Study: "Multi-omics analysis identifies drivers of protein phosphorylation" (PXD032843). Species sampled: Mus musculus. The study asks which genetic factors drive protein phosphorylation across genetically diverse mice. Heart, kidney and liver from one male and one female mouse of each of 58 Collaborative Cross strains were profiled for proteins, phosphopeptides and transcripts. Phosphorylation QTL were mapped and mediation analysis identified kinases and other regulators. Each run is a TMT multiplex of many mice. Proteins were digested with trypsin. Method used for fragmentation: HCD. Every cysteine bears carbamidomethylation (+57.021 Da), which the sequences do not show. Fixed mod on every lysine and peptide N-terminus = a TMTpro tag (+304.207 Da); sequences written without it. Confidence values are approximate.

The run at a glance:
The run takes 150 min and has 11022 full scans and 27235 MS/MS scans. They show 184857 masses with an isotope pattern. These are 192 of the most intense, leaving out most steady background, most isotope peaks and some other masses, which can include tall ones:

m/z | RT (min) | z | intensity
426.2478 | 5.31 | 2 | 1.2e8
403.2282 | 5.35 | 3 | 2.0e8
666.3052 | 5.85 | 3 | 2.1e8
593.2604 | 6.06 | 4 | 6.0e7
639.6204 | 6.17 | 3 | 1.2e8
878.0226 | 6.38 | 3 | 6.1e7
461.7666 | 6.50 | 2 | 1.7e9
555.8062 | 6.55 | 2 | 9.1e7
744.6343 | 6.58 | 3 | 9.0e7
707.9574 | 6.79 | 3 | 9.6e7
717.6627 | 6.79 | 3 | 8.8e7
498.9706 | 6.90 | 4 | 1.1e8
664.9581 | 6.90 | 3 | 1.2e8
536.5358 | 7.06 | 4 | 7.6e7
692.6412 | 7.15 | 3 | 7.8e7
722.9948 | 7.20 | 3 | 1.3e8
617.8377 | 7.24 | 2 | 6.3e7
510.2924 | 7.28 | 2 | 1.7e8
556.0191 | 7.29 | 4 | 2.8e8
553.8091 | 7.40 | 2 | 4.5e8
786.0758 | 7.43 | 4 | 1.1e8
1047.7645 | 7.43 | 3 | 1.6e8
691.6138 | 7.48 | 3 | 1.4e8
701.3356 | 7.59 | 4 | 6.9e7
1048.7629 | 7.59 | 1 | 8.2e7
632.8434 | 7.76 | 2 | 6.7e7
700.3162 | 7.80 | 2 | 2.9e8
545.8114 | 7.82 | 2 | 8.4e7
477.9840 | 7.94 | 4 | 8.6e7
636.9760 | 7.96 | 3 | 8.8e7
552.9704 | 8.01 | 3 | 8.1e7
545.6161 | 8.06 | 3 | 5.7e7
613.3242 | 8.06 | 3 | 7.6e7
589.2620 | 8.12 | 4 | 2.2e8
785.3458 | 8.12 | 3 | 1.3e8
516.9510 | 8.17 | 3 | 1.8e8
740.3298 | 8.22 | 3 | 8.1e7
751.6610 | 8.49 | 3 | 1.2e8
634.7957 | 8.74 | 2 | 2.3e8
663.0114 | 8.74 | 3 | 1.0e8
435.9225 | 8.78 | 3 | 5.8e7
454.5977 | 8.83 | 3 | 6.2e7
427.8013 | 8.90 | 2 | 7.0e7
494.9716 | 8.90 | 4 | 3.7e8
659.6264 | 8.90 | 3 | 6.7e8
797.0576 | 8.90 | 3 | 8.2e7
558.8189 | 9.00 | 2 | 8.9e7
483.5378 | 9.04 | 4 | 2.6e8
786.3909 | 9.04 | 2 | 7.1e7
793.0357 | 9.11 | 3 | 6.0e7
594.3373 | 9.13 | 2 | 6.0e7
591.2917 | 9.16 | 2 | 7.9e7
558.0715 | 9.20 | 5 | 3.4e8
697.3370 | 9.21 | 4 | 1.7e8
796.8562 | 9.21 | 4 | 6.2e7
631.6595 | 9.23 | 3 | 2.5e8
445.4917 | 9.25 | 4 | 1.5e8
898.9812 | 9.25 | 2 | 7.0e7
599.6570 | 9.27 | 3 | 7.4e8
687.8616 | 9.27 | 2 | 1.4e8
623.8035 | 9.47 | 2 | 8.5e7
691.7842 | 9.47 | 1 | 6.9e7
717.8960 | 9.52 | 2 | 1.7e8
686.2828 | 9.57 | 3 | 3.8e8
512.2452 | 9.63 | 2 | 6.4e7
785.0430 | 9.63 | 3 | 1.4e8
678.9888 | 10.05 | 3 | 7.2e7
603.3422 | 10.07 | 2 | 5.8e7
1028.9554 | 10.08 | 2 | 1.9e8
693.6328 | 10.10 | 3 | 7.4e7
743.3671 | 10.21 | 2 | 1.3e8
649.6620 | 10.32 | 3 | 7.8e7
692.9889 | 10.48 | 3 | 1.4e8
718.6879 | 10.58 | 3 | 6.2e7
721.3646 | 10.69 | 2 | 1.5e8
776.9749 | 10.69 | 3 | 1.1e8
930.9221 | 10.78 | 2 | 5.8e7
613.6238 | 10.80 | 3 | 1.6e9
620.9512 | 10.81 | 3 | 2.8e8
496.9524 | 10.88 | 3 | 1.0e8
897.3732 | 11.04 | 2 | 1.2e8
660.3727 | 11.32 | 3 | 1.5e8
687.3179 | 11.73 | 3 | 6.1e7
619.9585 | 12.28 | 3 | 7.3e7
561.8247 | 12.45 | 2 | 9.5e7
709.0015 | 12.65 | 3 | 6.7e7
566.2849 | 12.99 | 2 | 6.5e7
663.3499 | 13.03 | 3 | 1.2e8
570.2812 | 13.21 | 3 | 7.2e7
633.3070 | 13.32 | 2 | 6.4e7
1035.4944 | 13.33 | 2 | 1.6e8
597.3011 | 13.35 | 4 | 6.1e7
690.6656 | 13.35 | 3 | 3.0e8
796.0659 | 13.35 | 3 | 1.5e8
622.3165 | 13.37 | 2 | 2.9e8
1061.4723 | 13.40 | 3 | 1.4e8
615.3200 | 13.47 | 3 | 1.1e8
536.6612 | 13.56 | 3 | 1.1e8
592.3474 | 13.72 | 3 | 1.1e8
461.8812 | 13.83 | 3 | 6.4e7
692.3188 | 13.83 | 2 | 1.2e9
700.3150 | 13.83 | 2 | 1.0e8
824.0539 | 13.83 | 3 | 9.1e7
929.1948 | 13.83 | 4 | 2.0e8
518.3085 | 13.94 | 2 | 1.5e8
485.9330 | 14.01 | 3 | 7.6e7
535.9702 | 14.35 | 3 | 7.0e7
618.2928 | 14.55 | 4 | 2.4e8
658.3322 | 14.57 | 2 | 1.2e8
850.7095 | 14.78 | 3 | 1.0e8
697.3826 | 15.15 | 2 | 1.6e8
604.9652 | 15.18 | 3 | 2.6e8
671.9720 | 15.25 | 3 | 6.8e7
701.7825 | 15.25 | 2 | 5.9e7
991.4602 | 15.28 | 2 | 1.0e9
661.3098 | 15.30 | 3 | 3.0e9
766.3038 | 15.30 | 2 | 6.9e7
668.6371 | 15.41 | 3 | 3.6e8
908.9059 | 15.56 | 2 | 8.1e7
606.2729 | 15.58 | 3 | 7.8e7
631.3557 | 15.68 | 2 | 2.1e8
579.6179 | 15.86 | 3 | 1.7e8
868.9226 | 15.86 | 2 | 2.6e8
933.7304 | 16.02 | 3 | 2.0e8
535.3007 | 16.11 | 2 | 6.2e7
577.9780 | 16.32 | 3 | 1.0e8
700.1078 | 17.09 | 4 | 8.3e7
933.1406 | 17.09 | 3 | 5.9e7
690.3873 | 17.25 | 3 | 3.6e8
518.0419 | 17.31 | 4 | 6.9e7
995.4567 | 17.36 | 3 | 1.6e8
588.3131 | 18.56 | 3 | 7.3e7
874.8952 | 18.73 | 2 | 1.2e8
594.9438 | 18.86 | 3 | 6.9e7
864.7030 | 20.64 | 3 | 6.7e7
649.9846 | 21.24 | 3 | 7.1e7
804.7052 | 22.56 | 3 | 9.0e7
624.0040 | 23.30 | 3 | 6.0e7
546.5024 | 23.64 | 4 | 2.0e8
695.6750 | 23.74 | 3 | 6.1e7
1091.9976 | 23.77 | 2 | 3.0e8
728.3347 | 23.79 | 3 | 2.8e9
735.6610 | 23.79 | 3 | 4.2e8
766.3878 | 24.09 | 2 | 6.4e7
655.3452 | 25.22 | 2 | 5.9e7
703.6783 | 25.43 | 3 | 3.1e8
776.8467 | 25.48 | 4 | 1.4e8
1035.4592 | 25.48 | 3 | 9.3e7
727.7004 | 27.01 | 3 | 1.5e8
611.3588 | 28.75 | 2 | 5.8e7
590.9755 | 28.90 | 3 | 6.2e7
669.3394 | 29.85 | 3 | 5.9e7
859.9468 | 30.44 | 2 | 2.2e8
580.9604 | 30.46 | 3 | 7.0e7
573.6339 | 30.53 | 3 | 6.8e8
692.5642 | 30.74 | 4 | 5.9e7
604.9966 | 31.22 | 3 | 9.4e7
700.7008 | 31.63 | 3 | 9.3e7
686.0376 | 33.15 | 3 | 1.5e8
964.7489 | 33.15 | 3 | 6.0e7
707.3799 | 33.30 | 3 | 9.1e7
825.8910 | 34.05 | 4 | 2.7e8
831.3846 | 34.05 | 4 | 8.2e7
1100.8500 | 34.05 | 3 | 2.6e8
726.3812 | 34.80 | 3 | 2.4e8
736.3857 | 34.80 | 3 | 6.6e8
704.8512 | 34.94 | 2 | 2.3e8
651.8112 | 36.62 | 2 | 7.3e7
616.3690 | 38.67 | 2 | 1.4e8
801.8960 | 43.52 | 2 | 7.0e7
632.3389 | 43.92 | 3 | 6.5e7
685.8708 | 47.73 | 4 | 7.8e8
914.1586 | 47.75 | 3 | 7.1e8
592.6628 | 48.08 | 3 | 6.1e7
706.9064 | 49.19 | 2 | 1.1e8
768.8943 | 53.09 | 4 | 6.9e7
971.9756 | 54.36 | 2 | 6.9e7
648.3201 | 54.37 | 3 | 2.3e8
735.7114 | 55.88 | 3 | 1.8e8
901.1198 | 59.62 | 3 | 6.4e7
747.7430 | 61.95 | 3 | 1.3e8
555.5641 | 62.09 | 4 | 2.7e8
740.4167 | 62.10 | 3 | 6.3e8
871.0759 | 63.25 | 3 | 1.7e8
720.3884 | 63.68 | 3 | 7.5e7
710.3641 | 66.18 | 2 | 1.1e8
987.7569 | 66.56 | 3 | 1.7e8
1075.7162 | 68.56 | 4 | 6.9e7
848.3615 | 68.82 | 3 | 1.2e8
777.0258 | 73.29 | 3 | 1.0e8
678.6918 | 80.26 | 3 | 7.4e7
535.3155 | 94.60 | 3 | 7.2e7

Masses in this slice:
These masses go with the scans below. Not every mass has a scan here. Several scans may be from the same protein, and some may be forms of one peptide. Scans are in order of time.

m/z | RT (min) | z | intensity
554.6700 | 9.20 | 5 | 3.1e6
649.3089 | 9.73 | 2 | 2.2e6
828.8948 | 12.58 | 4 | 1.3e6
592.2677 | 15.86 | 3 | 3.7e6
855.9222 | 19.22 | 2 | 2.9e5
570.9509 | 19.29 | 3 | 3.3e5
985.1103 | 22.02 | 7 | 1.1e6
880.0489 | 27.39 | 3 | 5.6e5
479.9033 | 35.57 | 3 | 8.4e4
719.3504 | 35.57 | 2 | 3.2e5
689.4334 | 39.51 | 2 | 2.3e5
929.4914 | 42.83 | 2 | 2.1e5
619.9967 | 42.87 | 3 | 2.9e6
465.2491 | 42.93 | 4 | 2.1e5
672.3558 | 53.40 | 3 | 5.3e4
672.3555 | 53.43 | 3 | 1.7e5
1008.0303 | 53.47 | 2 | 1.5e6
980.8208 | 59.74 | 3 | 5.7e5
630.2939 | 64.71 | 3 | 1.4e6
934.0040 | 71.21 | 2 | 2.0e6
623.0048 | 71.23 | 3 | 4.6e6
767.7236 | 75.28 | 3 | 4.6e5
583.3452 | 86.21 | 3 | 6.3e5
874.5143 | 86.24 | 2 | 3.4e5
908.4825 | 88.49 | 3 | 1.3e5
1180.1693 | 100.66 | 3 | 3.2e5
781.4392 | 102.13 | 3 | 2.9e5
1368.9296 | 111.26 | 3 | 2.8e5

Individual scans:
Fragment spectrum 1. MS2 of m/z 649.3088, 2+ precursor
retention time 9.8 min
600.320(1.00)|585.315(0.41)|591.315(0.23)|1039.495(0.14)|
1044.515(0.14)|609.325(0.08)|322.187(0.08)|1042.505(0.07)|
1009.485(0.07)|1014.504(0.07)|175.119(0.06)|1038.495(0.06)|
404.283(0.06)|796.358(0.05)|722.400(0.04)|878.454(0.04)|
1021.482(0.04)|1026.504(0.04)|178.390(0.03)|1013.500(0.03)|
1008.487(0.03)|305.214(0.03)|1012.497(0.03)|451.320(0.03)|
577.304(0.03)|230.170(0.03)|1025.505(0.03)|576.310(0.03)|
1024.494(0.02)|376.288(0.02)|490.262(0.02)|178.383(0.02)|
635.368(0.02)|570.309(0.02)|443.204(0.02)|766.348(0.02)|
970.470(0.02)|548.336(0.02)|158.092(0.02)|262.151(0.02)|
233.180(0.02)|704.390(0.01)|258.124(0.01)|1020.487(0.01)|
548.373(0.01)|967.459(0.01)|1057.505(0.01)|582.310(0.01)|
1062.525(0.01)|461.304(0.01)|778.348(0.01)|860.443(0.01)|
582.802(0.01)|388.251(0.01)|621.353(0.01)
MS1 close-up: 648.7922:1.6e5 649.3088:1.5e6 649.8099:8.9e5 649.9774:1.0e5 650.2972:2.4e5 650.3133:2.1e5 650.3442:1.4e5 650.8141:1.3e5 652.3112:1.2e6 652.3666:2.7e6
Matched peaks: y1 +R (175.119), y2 +F (322.187), b1 +V (404.283), b2 +G (461.304), b3 +S (548.336), b4 +S (635.368), b5 +S (722.400), y1-NH3 (158.092), y8-H3PO4 (796.358), b5-H2O (704.390), b7-H3PO4 (878.454), a1 (376.288), parent-H3PO4++ (600.320), cleaved tag (305.214)
Interpretation: VGSSSSS[Phospho]FR
Reliability: moderate
Other candidates: VGSSSS[Phospho]SFR (very weak); VGSSS[Phospho]SSFR (very weak)
Same sequence; the site is what is uncertain.
Source protein: Keratin, type II cytoskeletal 8 (Krt8, P11679) (or a close relative)

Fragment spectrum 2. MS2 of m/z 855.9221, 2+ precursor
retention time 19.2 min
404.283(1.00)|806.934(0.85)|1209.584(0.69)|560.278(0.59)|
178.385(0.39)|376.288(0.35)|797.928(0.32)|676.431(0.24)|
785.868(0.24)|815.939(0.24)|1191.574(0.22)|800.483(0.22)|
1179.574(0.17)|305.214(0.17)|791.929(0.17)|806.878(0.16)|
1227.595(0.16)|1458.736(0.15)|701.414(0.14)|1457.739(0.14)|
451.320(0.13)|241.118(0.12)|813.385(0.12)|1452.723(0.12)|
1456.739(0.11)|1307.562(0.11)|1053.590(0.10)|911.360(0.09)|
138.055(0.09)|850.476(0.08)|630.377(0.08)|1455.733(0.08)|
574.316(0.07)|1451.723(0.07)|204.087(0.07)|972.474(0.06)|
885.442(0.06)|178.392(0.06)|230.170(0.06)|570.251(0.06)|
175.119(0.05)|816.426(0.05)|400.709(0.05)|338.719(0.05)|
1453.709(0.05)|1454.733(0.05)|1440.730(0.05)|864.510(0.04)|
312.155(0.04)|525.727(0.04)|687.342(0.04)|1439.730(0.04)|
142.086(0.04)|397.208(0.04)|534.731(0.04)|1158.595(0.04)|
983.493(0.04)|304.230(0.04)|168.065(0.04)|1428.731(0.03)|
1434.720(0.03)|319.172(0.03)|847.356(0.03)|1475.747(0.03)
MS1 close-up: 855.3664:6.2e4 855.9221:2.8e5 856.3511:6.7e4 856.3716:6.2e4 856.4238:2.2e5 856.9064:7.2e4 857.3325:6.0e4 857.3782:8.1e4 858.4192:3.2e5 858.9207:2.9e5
Matched peaks: y1 +R (175.119), y3 +GS (319.172), y6 +PGS (560.278), y9 +PSS[Phospho] (911.360), y13 (1307.562), b1 +V (404.283), b3 +PE (630.377), b4 +A (701.414), b5 +V (800.483), y9-H3PO4 (813.385), y11-H3PO4 (983.493), y13-H3PO4 (1209.584), b8-H3PO4 (1053.590), a1 (376.288), parent-H3PO4++ (806.934), int(PEAV) (397.208), cleaved tag (305.214)
Interpretation: VPEAVPSS[Phospho]PGSGSR
Reliability: strong
Other candidates: VPEAVPS[Phospho]SPGSGSR (very weak)
Same sequence; the site is what is uncertain.
Source protein: Crystallin beta-gamma domain containing 1 (Crybg1, A0A0G2JG52)

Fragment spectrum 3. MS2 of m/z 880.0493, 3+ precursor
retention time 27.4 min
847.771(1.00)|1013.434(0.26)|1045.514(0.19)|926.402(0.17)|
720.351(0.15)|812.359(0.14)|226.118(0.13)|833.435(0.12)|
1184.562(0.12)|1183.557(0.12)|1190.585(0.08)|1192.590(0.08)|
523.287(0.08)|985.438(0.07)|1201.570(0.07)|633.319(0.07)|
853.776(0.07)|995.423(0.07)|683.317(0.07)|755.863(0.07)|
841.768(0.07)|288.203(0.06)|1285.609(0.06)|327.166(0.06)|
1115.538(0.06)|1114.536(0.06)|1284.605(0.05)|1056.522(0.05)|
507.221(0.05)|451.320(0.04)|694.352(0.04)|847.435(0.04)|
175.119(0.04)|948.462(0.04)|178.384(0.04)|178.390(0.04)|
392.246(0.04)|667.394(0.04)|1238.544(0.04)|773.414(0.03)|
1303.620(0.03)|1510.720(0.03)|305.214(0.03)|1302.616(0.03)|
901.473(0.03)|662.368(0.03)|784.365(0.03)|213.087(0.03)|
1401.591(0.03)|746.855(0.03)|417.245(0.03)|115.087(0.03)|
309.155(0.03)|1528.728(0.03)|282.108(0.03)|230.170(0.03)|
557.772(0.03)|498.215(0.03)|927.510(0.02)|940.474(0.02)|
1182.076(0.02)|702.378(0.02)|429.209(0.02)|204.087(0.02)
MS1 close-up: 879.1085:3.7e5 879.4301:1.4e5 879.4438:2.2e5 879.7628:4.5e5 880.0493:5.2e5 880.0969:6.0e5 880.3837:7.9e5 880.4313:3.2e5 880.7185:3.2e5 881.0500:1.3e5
Matched peaks: y1 +R (175.119), y2 +L (288.203), y3 +E (417.245), y5 +SE (633.319), y6 +S (720.351), y7 +L (833.435), y8 +D (948.462), y9 +P (1045.514), b1 +S (392.246), b2 +M (523.287), b3 +C (683.317), b4 +E (812.359), b5 +N (926.402), b6 +S (1013.434), b8 +PQ (1238.544), y10-H3PO4 (1114.536), y10-H3PO4++ (557.772), y11-H3PO4 (1201.570), y12-H3PO4 (1302.616), b6-H2O (995.423), a4 (784.365), a6 (985.438), int(PQT-H2O) (309.155), int(PQT) (327.166), cleaved tag (305.214), y10-H3PO4 M+1 (1115.538), y12-H3PO4 M+1 (1303.620)
Interpretation: SMCENSPQTSS[Phospho]PDLSSEELR
Reliability: very strong
Source protein: Ataxin-3 (Atxn3, Q9CVD2)

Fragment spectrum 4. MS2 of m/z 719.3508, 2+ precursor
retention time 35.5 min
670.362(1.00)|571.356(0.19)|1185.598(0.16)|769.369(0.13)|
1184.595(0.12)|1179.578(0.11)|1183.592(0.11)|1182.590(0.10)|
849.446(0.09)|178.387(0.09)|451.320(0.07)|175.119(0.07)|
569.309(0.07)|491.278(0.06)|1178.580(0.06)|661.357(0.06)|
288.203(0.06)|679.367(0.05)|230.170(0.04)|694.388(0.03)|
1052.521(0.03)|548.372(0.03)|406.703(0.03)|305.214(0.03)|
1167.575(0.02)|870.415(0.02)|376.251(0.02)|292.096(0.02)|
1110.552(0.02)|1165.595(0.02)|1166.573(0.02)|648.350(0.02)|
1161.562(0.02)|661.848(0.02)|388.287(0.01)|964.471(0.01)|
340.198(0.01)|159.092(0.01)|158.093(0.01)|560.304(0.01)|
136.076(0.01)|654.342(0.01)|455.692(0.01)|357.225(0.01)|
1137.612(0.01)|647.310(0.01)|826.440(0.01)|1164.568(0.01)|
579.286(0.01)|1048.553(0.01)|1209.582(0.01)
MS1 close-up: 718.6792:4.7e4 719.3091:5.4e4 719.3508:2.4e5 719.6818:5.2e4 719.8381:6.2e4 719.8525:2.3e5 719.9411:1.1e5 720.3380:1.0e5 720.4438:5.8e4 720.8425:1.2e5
Matched peaks: y1 +R (175.119), y2 +L (288.203), b1 +A (376.251), b2 +D (491.278), b3 +Y (654.342), b4 +D (769.369), b5 +T (870.415), y1-NH3 (158.093), y3-H3PO4 (357.225), y5-H3PO4 (571.356), y7-H3PO4 (849.446), y8-H3PO4 (964.471), b7-H3PO4 (1052.521), b8-H3PO4 (1165.595), parent-H3PO4++ (670.362), imm(Y) (136.076), cleaved tag (305.214)
Interpretation: ADYDTLS[Phospho]LR
Reliability: very strong
Source protein: Plakophilin-3 (Pkp3, Q9QY23)

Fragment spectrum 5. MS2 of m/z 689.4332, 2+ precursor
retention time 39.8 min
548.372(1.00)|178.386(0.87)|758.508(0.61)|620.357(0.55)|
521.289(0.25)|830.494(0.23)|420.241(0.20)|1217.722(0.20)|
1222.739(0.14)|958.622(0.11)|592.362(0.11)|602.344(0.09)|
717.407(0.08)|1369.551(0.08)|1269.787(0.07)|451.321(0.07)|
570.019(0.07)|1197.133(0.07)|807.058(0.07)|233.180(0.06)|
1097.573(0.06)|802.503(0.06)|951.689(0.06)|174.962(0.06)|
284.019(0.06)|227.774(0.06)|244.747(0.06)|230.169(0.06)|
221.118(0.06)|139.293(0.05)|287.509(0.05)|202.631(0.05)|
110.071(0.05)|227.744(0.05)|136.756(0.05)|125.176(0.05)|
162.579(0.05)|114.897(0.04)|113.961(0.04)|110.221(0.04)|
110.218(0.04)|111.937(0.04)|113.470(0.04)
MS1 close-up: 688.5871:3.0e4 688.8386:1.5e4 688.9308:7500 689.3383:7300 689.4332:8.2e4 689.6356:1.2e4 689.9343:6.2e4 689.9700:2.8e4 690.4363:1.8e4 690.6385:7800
Matched peaks: y1 +K (451.321), y2 +P (548.372), y4 +PI (758.508), y6 +TV (958.622), b1 +D (420.241), b2 +T (521.289), b3 +V (620.357), b4 +P (717.407), b5 +I (830.494), b3-H2O (602.344), a3 (592.362), a5 (802.503)
Interpretation: DTVPIPK
Reliability: strong
Source protein: Phosphoenolpyruvate carboxykinase, cytosolic [GTP] (Pck1, Q9Z2V4)

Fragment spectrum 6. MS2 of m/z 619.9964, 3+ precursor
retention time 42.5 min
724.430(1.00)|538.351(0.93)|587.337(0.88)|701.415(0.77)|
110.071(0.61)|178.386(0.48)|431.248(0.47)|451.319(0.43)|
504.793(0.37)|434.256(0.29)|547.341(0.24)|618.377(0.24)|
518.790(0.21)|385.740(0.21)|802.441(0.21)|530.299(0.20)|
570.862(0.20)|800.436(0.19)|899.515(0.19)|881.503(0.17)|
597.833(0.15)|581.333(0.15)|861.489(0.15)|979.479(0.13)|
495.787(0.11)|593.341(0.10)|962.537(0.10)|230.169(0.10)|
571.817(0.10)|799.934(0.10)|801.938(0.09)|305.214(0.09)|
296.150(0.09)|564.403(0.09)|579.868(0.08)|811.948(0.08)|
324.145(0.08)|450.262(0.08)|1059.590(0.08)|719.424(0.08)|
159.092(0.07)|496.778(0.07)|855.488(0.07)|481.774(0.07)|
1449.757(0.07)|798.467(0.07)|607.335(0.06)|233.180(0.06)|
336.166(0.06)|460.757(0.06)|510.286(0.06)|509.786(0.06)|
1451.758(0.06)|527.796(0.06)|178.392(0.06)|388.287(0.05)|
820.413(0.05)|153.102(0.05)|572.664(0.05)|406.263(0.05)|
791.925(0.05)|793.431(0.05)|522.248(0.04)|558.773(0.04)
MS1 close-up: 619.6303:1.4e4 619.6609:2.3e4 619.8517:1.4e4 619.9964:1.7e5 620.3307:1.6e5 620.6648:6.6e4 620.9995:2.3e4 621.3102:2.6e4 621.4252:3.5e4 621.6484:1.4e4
Matched peaks: y1 +K (451.319), y2 +S (538.351), y3 +W (724.430), y4 +H (861.489), y4++ (431.248), y5 +T (962.537), y5++ (481.774), y6 +P (1059.590), y6++ (530.299), b1 +E (434.256), b2 +I (547.341), b3 +A (618.377), y7-H3PO4++ (571.817), y8-H3PO4++ (607.335), b4-H3PO4 (701.415), b5-H3PO4 (798.467), b6-H3PO4 (899.515), b6-H2O (979.479), b7-H3PO4++ (518.790), b7-H2O++ (558.773), a1 (406.263), parent-H3PO4+++ (587.337), int(HW-CO) (296.150), int(HW) (324.145), int(PTH) (336.166), int(PTHW) (522.248), imm(H) (110.071), imm(W) (159.092), cleaved tag (305.214)
Interpretation: EIAT[Phospho]PTHWSK
Reliability: very strong
Source protein: Cell division cycle and apoptosis regulator protein 1 (Ccar1, Q8CH18)

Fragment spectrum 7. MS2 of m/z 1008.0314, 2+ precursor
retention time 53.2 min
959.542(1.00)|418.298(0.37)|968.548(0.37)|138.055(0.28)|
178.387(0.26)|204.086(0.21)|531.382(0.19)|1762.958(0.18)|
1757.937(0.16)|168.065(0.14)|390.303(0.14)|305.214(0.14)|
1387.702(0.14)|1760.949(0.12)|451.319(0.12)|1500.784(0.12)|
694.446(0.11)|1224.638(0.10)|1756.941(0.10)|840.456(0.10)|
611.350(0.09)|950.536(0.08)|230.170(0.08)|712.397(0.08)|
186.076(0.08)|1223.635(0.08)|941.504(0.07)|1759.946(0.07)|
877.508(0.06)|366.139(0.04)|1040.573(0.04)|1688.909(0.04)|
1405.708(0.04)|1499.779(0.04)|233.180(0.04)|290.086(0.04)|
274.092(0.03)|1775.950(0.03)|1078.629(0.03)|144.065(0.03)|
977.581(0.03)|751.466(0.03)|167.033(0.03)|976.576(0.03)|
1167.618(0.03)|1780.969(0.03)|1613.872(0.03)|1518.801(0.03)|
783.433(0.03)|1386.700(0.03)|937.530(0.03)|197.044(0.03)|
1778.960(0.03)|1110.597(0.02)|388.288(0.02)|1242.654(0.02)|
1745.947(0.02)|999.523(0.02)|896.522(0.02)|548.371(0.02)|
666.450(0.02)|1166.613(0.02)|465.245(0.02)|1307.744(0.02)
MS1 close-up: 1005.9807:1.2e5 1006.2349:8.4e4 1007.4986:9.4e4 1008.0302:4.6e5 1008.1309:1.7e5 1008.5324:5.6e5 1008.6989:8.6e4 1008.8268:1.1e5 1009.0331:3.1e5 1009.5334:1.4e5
Matched peaks: y1 +K (451.319), y2 +C (611.350), y3 +T (712.397), y4 +A (783.433), y5 +G (840.456), y6 +T (941.504), y7 +V (1040.573), b1 +I (418.298), b2 +I (531.382), b3 +Y (694.446), b4 +G (751.466), y9-H3PO4 (1166.613), y10-H3PO4 (1223.635), y12-H3PO4 (1499.779), b6-H3PO4 (877.508), b7-H3PO4 (976.576), b11-H2O (1386.700), a1 (390.303), a3 (666.450), parent-NH3++ (999.523), cleaved tag (305.214), b7-H3PO4 M+1 (977.581), y9-H3PO4 M+1 (1167.618), y10-H3PO4 M+1 (1224.638)
Interpretation: IIYGGS[Phospho]VTGATCK
Reliability: very strong
Source protein: Triosephosphate isomerase (Tpi1, P17751)

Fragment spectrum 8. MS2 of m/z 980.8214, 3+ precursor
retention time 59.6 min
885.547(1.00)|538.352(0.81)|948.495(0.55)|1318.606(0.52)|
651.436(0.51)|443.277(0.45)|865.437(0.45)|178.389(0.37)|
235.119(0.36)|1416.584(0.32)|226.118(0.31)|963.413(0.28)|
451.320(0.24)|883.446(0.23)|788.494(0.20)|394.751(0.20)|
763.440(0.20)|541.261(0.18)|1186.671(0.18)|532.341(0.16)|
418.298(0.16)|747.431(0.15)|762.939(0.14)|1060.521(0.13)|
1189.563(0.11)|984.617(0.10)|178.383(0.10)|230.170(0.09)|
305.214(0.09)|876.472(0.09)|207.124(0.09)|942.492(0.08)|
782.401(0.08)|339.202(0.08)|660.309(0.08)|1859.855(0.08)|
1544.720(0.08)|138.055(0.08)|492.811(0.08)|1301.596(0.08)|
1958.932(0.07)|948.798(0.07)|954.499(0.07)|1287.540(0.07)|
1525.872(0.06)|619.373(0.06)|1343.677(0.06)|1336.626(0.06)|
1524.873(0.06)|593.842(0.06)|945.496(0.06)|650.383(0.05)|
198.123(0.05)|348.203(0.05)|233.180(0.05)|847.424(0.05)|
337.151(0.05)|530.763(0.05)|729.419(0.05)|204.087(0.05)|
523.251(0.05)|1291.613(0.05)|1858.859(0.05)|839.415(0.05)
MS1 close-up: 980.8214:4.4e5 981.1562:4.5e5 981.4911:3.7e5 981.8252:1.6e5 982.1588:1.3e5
Matched peaks: y1 +K (451.320), y2 +S (538.352), y3 +I (651.436), y4 +H (788.494), y4++ (394.751), y5 +P (885.547), y5++ (443.277), y6 +V (984.617), y6++ (492.811), y8 +SD (1186.671), y8++ (593.842), y9++ +I (650.383), y11 +PQ (1524.873), y11++ (762.939), b1 +L (418.298), b2 +N (532.341), b3 +S (619.373), b4 +Q (747.431), b5 +E (876.472), b8 +S[Phospho]DE (1287.540), b9 +E (1416.584), b4-H2O (729.419), b6-H3PO4 (945.496), b7-H3PO4 (1060.521), b8-H3PO4 (1189.563), b9-H3PO4 (1318.606), b14-H3PO4 (1858.859), int(PQ-CO) (198.123), int(PH-CO) (207.124), int(PQ) (226.118), int(PH) (235.119), int(PQI) (339.202), int(PHI) (348.203), int(PQISD) (541.261), cleaved tag (305.214), y11++ M+1 (763.440), y11 M+1 (1525.872), b14-H3PO4 M+1 (1859.855)
Interpretation: LNSQES[Phospho]DEEPQISDVPHISK
Reliability: very strong
Source protein: Microtubule-actin cross-linking factor 1, isoforms 1/2/3/4 (Macf1, Q9QXZ0)

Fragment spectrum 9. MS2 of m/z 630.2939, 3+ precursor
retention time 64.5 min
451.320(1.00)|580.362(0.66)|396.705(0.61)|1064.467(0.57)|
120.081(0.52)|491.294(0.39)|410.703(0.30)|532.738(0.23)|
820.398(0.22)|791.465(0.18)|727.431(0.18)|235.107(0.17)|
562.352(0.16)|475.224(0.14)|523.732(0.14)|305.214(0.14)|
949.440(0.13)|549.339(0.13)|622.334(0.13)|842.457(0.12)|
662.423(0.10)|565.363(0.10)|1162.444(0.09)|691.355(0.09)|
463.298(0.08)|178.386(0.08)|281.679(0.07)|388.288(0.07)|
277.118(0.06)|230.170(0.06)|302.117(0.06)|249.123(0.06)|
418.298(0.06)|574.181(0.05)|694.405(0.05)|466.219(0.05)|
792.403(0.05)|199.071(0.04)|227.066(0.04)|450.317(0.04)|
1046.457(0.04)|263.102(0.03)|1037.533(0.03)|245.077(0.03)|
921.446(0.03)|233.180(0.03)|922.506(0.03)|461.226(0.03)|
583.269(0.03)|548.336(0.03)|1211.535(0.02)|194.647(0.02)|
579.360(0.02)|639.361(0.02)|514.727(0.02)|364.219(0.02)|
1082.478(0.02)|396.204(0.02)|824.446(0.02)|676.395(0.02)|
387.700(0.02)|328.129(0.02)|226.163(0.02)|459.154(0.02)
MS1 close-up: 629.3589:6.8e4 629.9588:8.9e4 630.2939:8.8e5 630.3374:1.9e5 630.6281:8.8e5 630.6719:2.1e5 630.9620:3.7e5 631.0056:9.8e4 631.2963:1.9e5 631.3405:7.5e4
Matched peaks: y1 +K (451.320), y1++ (226.163), y2 +E (580.362), y3 +F (727.431), y3++ (364.219), y4 +D (842.457), b1 +W (491.294), b2 +M (622.334), b6 (1162.444), y2-H2O (562.352), y2-H2O++ (281.679), y4-H2O (824.446), b3-H3PO4 (691.355), b4-H3PO4 (820.398), b5-H3PO4 (949.440), b6-H3PO4 (1064.467), b7-H3PO4 (1211.535), a1 (463.298), int(ED-H2O) (227.066), int(DF-CO) (235.107), int(ED) (245.077), int(FE-CO) (249.123), int(DF) (263.102), int(FE) (277.118), imm(F) (120.081), cleaved tag (305.214)
Interpretation: WMS[Phospho]EEDFEK
Reliability: very strong
Source protein: Phosphoenolpyruvate carboxykinase, cytosolic [GTP] (Pck1, Q9Z2V4)

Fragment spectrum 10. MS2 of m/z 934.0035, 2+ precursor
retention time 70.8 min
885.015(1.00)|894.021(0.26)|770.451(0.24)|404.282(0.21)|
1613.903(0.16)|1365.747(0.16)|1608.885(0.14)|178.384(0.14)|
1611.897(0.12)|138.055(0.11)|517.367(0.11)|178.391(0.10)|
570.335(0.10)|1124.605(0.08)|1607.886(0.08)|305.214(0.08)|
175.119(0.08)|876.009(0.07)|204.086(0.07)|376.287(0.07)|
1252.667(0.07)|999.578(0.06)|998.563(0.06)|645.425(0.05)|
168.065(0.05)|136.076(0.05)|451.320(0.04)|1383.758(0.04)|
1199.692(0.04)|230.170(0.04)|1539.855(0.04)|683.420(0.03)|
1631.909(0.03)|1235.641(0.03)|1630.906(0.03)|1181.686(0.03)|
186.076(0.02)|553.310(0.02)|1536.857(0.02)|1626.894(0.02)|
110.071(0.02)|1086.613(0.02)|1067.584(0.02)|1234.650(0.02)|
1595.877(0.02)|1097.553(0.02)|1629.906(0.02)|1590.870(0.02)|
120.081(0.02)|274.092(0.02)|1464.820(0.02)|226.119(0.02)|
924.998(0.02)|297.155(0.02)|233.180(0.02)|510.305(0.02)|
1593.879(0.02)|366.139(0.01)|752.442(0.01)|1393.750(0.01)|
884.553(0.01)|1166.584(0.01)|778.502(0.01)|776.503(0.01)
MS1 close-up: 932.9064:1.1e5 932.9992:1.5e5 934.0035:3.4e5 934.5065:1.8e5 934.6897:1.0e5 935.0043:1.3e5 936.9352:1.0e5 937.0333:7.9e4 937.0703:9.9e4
Matched peaks: y1 +R (175.119), y5 (570.335), y6 +L (683.420), y7 +S (770.451), y9 +LD (998.563), b1 +V (404.282), b2 +I (517.367), b3 +Q (645.425), b7 (1097.553), y5-NH3 (553.310), y7-H2O (752.442), y10-H3PO4 (1067.584), y11-H3PO4 (1124.605), y12-H3PO4 (1252.667), y13-H3PO4 (1365.747), b6-H3PO4 (884.553), b7-H3PO4 (999.578), b8-H3PO4 (1086.613), b8-H2O (1166.584), b9-H3PO4 (1199.692), a1 (376.287), parent-H3PO4++ (885.015), parent-H2O++ (924.998), int(PQ) (226.119), int(PQA) (297.155), cleaved tag (305.214)
Interpretation: VIQGS[Phospho]LDSLPQAVR
Reliability: very strong
Source protein: Phosphoenolpyruvate carboxykinase, cytosolic [GTP] (Pck1, Q9Z2V4)

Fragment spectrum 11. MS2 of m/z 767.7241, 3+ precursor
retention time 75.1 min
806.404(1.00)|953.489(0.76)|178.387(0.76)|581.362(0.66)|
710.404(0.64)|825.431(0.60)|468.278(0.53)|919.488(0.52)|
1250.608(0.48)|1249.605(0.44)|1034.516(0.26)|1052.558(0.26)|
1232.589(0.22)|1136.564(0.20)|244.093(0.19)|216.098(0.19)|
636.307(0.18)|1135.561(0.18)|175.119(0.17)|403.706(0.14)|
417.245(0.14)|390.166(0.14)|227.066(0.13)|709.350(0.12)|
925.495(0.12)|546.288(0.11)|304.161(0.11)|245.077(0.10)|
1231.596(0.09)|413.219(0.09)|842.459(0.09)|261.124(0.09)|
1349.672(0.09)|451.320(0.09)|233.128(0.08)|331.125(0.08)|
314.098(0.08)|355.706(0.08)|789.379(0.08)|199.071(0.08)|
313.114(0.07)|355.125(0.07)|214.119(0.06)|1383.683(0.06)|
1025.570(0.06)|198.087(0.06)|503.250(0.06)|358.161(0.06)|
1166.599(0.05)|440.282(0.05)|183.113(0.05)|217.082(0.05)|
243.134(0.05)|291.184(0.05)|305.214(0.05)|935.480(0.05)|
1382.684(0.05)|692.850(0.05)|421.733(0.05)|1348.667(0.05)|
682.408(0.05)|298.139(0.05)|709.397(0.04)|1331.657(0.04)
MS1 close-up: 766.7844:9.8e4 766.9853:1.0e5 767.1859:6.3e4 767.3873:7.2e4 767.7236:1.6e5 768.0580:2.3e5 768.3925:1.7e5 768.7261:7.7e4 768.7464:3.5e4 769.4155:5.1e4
Matched peaks: y1 +R (175.119), y2 +E (304.161), y3 +I (417.245), y4 +E (546.288), y5 +Y (709.350), y6 +P (806.404), y6++ (403.706), y7 +L (919.488), y8 +D (1034.516), y9 +T (1135.561), y10 +N (1249.605), y11 +V (1348.667), b1 +Y (468.278), b2 +L (581.362), b3 +E (710.404), b4 +D (825.431), b5 +Q (953.489), b6 +V (1052.558), b7 +N (1166.599), b9 +TD (1382.684), y6-NH3 (789.379), y10-H2O (1231.596), y10-NH3 (1232.589), y11-NH3 (1331.657), b5-H2O (935.480), a1 (440.282), a3 (682.408), a5 (925.495), int(NT-H2O) (198.087), int(TD-H2O) (199.071), int(VN) (214.119), int(NT) (216.098), int(TD) (217.082), int(ED-H2O) (227.066), int(PY-CO) (233.128), int(LE) (243.134), int(DQ) (244.093), int(ED) (245.077), int(PY) (261.124), int(NTD-H2O) (313.114), int(NTD) (331.125), int(LED) (358.161), int(PYE) (390.166), int(LPYE) (503.250), cleaved tag (305.214), y9 M+1 (1136.564), y10 M+1 (1250.608), b9 M+1 (1383.683)
Interpretation: YLEDQVNTDLPYEIER
Reliability: very strong
Source protein: Phosphoenolpyruvate carboxykinase, cytosolic [GTP] (Pck1, Q9Z2V4)

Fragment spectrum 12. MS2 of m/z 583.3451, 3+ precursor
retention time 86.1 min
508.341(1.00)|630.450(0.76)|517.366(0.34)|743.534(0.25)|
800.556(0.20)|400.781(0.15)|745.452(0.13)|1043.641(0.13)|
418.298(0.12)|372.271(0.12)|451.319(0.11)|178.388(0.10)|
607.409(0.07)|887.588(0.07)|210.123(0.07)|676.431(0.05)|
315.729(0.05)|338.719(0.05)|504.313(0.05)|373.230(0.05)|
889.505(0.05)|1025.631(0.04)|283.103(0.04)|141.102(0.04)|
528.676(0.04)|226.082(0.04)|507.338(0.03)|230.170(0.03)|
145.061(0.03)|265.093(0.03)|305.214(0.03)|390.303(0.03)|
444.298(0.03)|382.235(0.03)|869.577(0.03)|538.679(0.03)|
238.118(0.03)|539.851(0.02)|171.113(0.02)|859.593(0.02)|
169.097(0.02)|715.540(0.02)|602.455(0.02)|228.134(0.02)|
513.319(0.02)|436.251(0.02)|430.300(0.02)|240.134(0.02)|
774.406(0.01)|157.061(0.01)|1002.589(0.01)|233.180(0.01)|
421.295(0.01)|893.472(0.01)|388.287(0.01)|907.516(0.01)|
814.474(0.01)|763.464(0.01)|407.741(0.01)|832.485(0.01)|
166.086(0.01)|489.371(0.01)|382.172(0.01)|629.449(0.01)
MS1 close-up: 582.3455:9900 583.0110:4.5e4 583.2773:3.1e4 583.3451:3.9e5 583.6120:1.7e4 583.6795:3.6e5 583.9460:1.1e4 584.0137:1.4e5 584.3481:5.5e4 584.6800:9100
Matched peaks: y1 +K (451.319), y2 +G (508.341), y3 +V (607.409), y4 +S[Phospho] (774.406), b1 +L (418.298), b2 +V (517.366), b3 +L (630.450), b4 +L (743.534), b5 +G (800.556), b6 +S (887.588), y4-H3PO4 (676.431), y4-H3PO4++ (338.719), y5-H3PO4 (763.464), y5-H3PO4++ (382.235), y7-H3PO4 (907.516), b6-H2O (869.577), b8-H3PO4 (1043.641), a1 (390.303), a2 (489.371), a3 (602.455), a4 (715.540), a6 (859.593), int(GS) (145.061), int(LG) (171.113), cleaved tag (305.214)
Interpretation: LVLLGSSS[Phospho]VGK
Reliability: very strong
Source protein: Ras-related protein Rab-17 (Rab17, P35292)

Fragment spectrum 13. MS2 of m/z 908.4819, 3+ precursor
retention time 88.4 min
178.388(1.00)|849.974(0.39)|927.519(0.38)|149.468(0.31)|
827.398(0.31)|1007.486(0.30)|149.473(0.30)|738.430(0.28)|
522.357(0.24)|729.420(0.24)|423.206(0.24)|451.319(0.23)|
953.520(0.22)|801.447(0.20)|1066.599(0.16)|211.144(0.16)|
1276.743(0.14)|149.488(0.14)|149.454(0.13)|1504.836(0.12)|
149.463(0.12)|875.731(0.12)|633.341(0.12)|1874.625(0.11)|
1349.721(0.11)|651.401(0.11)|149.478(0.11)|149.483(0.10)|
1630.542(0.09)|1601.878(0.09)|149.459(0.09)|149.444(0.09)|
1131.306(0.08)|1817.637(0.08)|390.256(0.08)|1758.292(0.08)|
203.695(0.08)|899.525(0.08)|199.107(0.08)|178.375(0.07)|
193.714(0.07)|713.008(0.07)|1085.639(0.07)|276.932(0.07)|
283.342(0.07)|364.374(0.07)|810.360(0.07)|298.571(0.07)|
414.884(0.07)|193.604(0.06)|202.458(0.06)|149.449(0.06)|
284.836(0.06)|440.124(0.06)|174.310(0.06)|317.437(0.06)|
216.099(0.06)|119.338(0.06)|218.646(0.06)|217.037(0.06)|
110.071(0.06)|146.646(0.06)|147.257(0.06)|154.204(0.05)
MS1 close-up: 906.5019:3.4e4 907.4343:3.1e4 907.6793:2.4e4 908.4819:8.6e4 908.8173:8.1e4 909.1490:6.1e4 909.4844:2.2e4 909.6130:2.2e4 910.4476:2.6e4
Matched peaks: y1 +K (451.319), y2 +A (522.357), y3 +E (651.401), y4 +S (738.430), y6 +SQ (953.520), y7 +L (1066.599), y9 +PI (1276.743), y11 +PM (1504.836), y12 +P (1601.878), y12++ (801.447), y13++ +P (849.974), b4 (827.398), b4-H3PO4 (729.420), b6-H3PO4 (927.519), b6-H2O (1007.486), b10-H3PO4 (1349.721), int(PT) (199.107), int(PI) (211.144), int(SQ) (216.099), int(PPPM) (423.206), int(PPPMPI) (633.341)
Interpretation: S[Phospho]LNQPTPPPMPILSQSEAK
Reliability: very strong
Source protein: Microtubule-actin cross-linking factor 1, isoforms 1/2/3/4 (Macf1, Q9QXZ0)

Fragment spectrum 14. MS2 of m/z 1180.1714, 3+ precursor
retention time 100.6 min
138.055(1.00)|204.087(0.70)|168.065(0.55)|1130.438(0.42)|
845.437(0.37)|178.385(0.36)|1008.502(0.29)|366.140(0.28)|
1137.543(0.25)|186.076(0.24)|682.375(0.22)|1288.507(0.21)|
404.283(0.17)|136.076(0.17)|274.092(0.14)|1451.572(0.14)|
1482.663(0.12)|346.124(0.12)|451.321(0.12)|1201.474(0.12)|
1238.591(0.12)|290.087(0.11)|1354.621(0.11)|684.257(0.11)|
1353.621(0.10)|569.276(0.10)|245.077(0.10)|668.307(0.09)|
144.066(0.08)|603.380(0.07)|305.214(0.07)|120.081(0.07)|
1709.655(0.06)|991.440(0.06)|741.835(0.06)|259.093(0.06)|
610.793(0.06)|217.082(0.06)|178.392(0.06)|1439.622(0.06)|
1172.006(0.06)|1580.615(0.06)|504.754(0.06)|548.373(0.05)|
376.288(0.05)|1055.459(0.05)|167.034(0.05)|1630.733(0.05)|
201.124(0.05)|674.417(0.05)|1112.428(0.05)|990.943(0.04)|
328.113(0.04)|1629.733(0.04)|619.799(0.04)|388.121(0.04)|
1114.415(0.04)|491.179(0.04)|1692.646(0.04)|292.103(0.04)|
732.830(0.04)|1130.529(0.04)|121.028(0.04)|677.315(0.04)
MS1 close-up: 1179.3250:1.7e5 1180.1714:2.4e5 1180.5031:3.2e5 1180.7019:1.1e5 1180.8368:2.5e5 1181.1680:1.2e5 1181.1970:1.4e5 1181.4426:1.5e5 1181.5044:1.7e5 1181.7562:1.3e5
Matched peaks: y7 (684.257), y11 (1130.438), y12 +A (1201.474), y13 +S (1288.507), y14 +Y (1451.572), y15 +E (1580.615), y16 +E (1709.655), b1 +V (404.283), b3 +YD (682.375), b4 +Y (845.437), b5 +Y (1008.502), b6 +E (1137.543), b7 +T (1238.591), b8 +D (1353.621), b9 +E (1482.663), b10 +F (1629.733), y11-H2O (1112.428), a1 (376.288), int(ETD-H2O) (328.113), int(ETD) (346.124), imm(F) (120.081), imm(Y) (136.076), cleaved tag (305.214), b8 M+1 (1354.621), b10 M+1 (1630.733)
Interpretation: VYDYYETDEFTVEEYSAPFSDGSEQGNA plus a sodium ion in place of a proton (+21.982 Da), site not determined
Reliability: strong
Source protein: Pregnancy zone protein (Pzp, Q61838)

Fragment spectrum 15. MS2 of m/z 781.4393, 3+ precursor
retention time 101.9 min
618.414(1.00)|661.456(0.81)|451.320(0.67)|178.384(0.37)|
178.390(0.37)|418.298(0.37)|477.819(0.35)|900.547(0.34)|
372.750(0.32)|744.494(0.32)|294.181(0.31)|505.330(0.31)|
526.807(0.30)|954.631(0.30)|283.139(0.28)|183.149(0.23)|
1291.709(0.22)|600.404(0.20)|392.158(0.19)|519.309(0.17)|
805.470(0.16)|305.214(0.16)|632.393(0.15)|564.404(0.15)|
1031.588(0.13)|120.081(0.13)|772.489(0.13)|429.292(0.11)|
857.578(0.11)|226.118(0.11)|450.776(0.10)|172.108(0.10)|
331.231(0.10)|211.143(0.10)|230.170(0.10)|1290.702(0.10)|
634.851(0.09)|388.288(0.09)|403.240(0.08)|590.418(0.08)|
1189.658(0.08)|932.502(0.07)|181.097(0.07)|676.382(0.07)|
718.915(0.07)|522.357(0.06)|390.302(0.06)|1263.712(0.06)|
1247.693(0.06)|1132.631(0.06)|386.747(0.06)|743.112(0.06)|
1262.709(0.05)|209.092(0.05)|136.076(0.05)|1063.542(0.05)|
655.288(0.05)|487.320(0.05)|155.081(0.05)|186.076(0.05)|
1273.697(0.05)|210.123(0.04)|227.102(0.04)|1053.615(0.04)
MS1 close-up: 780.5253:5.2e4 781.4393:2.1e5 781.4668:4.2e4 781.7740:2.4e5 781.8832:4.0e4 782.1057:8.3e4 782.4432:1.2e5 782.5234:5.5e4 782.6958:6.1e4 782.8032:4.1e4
Matched peaks: y1 +K (451.320), y2 +L (564.404), y3 +P (661.456), y3++ (331.231), y6++ +PIT[Phospho] (526.807), b1 +I (418.298), b2 +S (505.330), b3 +L (618.414), b5 +PG (772.489), b6 +Q (900.547), b7 +M (1031.588), b8 +T (1132.631), b9 +G (1189.658), b10 +T (1290.702), y4-H3PO4 (744.494), y4-H3PO4++ (372.750), y5-H3PO4 (857.578), y5-H3PO4++ (429.292), y6-H3PO4 (954.631), y6-H3PO4++ (477.819), b2-H2O (487.320), b3-H2O (600.404), a1 (390.302), a3 (590.418), a10 (1262.709), int(PG) (155.081), int(LP-CO) (183.149), int(LP) (211.143), int(PGQ) (283.139), int(PIT[Phospho]) (392.158), cleaved tag (305.214), a10 M+1 (1263.712)
Interpretation: ISLPGQMTGTPIT[Phospho]PLK
Reliability: very strong
Source protein: Golgi reassembly-stacking protein 2 (Gorasp2, Q99JX3)

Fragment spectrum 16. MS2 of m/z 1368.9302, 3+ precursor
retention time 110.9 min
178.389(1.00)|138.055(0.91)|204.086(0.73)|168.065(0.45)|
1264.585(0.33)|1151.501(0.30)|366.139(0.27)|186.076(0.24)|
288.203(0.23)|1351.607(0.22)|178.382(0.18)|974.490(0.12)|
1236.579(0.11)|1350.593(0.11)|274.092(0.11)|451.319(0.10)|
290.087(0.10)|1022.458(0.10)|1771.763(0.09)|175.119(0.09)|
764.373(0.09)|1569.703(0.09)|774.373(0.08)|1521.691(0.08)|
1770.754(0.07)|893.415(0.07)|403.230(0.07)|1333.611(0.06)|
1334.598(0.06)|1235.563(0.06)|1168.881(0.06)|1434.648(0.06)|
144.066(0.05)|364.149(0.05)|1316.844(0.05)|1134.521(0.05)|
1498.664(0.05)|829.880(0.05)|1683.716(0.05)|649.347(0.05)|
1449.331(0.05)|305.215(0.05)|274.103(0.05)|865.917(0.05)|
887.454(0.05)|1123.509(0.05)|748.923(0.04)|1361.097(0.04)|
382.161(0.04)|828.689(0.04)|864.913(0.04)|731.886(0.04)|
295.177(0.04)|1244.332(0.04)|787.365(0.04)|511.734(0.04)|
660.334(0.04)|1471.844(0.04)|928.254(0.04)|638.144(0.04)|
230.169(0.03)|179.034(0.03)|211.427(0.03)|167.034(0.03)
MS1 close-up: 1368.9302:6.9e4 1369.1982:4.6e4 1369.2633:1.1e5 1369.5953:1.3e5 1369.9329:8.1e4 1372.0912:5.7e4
Matched peaks: y1 +R (175.119), y2 +L (288.203), y3 +D (403.230), y5 +QE (660.334), y6 +N (774.373), y7 +L (887.454), y8 +S (974.490), y9 +C (1134.521), y10 +T (1235.563), y11 +D (1350.593), y14 +DAF (1683.716), y15 +S (1770.754), b3 +SQE (649.347), b4 +D (764.373), b5 +E (893.415), b6 +E (1022.458), b7 +E (1151.501), b8 +I (1264.585), b9 +S (1351.607), b9-H2O (1333.611), b9-NH3 (1334.598), b10-H2O (1434.648), b11-H3PO4 (1521.691), a7 (1123.509), a8 (1236.579), int(SDA) (274.103), int(SEF) (364.149), cleaved tag (305.215), y15 M+1 (1771.763)
Interpretation: SQEDEEEISTS[Phospho]PGVSEFVSDAFDTCSLNQEDLR
Reliability: moderate
Other candidates: SQEDEEEISTSPGVS[Phospho]EFVSDAFDTCSLNQEDLR (very weak); SQEDEEEIST[Phospho]SPGVSEFVSDAFDTCSLNQEDLR (very weak)
Same sequence; the site is what is uncertain.
Source protein: Synapse-associated protein 1 (Syap1, Q9D5V6)

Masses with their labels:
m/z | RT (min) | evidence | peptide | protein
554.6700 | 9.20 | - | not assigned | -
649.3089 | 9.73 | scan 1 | VGSSSSS[Phospho]FR (site uncertain) | Krt8 (or a close relative)
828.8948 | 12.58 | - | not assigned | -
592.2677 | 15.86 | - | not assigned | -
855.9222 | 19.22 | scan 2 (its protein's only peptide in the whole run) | VPEAVPSS[Phospho]PGSGSR (site uncertain) | Crybg1 (rests on one peptide)
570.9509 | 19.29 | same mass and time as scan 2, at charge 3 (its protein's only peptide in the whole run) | VPEAVPSS[Phospho]PGSGSR (site uncertain) | Crybg1 (rests on one peptide)
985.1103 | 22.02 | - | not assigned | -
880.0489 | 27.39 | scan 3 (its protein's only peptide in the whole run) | SMCENSPQTSS[Phospho]PDLSSEELR | Atxn3 (rests on one peptide)
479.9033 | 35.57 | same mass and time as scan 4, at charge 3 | ADYDTLS[Phospho]LR | Pkp3
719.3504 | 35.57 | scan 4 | ADYDTLS[Phospho]LR | Pkp3
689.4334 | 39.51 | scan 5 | DTVPIPK | Pck1
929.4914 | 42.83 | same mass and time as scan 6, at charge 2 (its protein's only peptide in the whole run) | EIAT[Phospho]PTHWSK | Ccar1 (rests on one peptide)
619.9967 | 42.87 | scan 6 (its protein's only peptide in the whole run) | EIAT[Phospho]PTHWSK | Ccar1 (rests on one peptide)
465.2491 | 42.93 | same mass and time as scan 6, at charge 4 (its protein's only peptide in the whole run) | EIAT[Phospho]PTHWSK | Ccar1 (rests on one peptide)
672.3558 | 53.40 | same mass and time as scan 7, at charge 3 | IIYGGS[Phospho]VTGATCK | Tpi1
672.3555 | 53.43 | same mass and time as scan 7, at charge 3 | IIYGGS[Phospho]VTGATCK | Tpi1
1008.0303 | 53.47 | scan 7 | IIYGGS[Phospho]VTGATCK | Tpi1
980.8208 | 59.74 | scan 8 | LNSQES[Phospho]DEEPQISDVPHISK | Macf1
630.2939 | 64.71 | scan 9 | WMS[Phospho]EEDFEK | Pck1
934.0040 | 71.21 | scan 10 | VIQGS[Phospho]LDSLPQAVR | Pck1
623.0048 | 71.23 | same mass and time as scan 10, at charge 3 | VIQGS[Phospho]LDSLPQAVR | Pck1
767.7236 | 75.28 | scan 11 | YLEDQVNTDLPYEIER | Pck1
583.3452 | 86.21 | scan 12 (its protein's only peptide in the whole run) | LVLLGSSS[Phospho]VGK | Rab17 (rests on one peptide)
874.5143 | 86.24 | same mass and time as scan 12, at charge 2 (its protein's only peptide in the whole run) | LVLLGSSS[Phospho]VGK | Rab17 (rests on one peptide)
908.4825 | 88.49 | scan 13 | S[Phospho]LNQPTPPPMPILSQSEAK | Macf1
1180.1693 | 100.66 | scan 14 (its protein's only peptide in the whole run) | VYDYYETDEFTVEEYSAPFSDGSEQGNA and a sodium ion in place of a proton (+21.982 Da), position not fixed by the fragments | Pzp (rests on one peptide)
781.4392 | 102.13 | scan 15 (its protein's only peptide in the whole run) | ISLPGQMTGTPIT[Phospho]PLK | Gorasp2 (rests on one peptide)
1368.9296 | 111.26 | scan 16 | SQEDEEEISTS[Phospho]PGVSEFVSDAFDTCSLNQEDLR (site uncertain) | Syap1

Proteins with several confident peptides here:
- Scans 5, 9, 10 and 11: 4 peptides of Phosphoenolpyruvate carboxykinase, cytosolic [GTP] (Pck1, Q9Z2V4). These scans cover residues 15-28, 101-107, 116-124 and 595-610 of its 622 residues.
- Scans 8 and 13: 2 peptides of Microtubule-actin cross-linking factor 1, isoforms 1/2/3/4 (Macf1, Q9QXZ0). These scans cover residues 3080-3099 and 6923-6941 of its 7354 residues.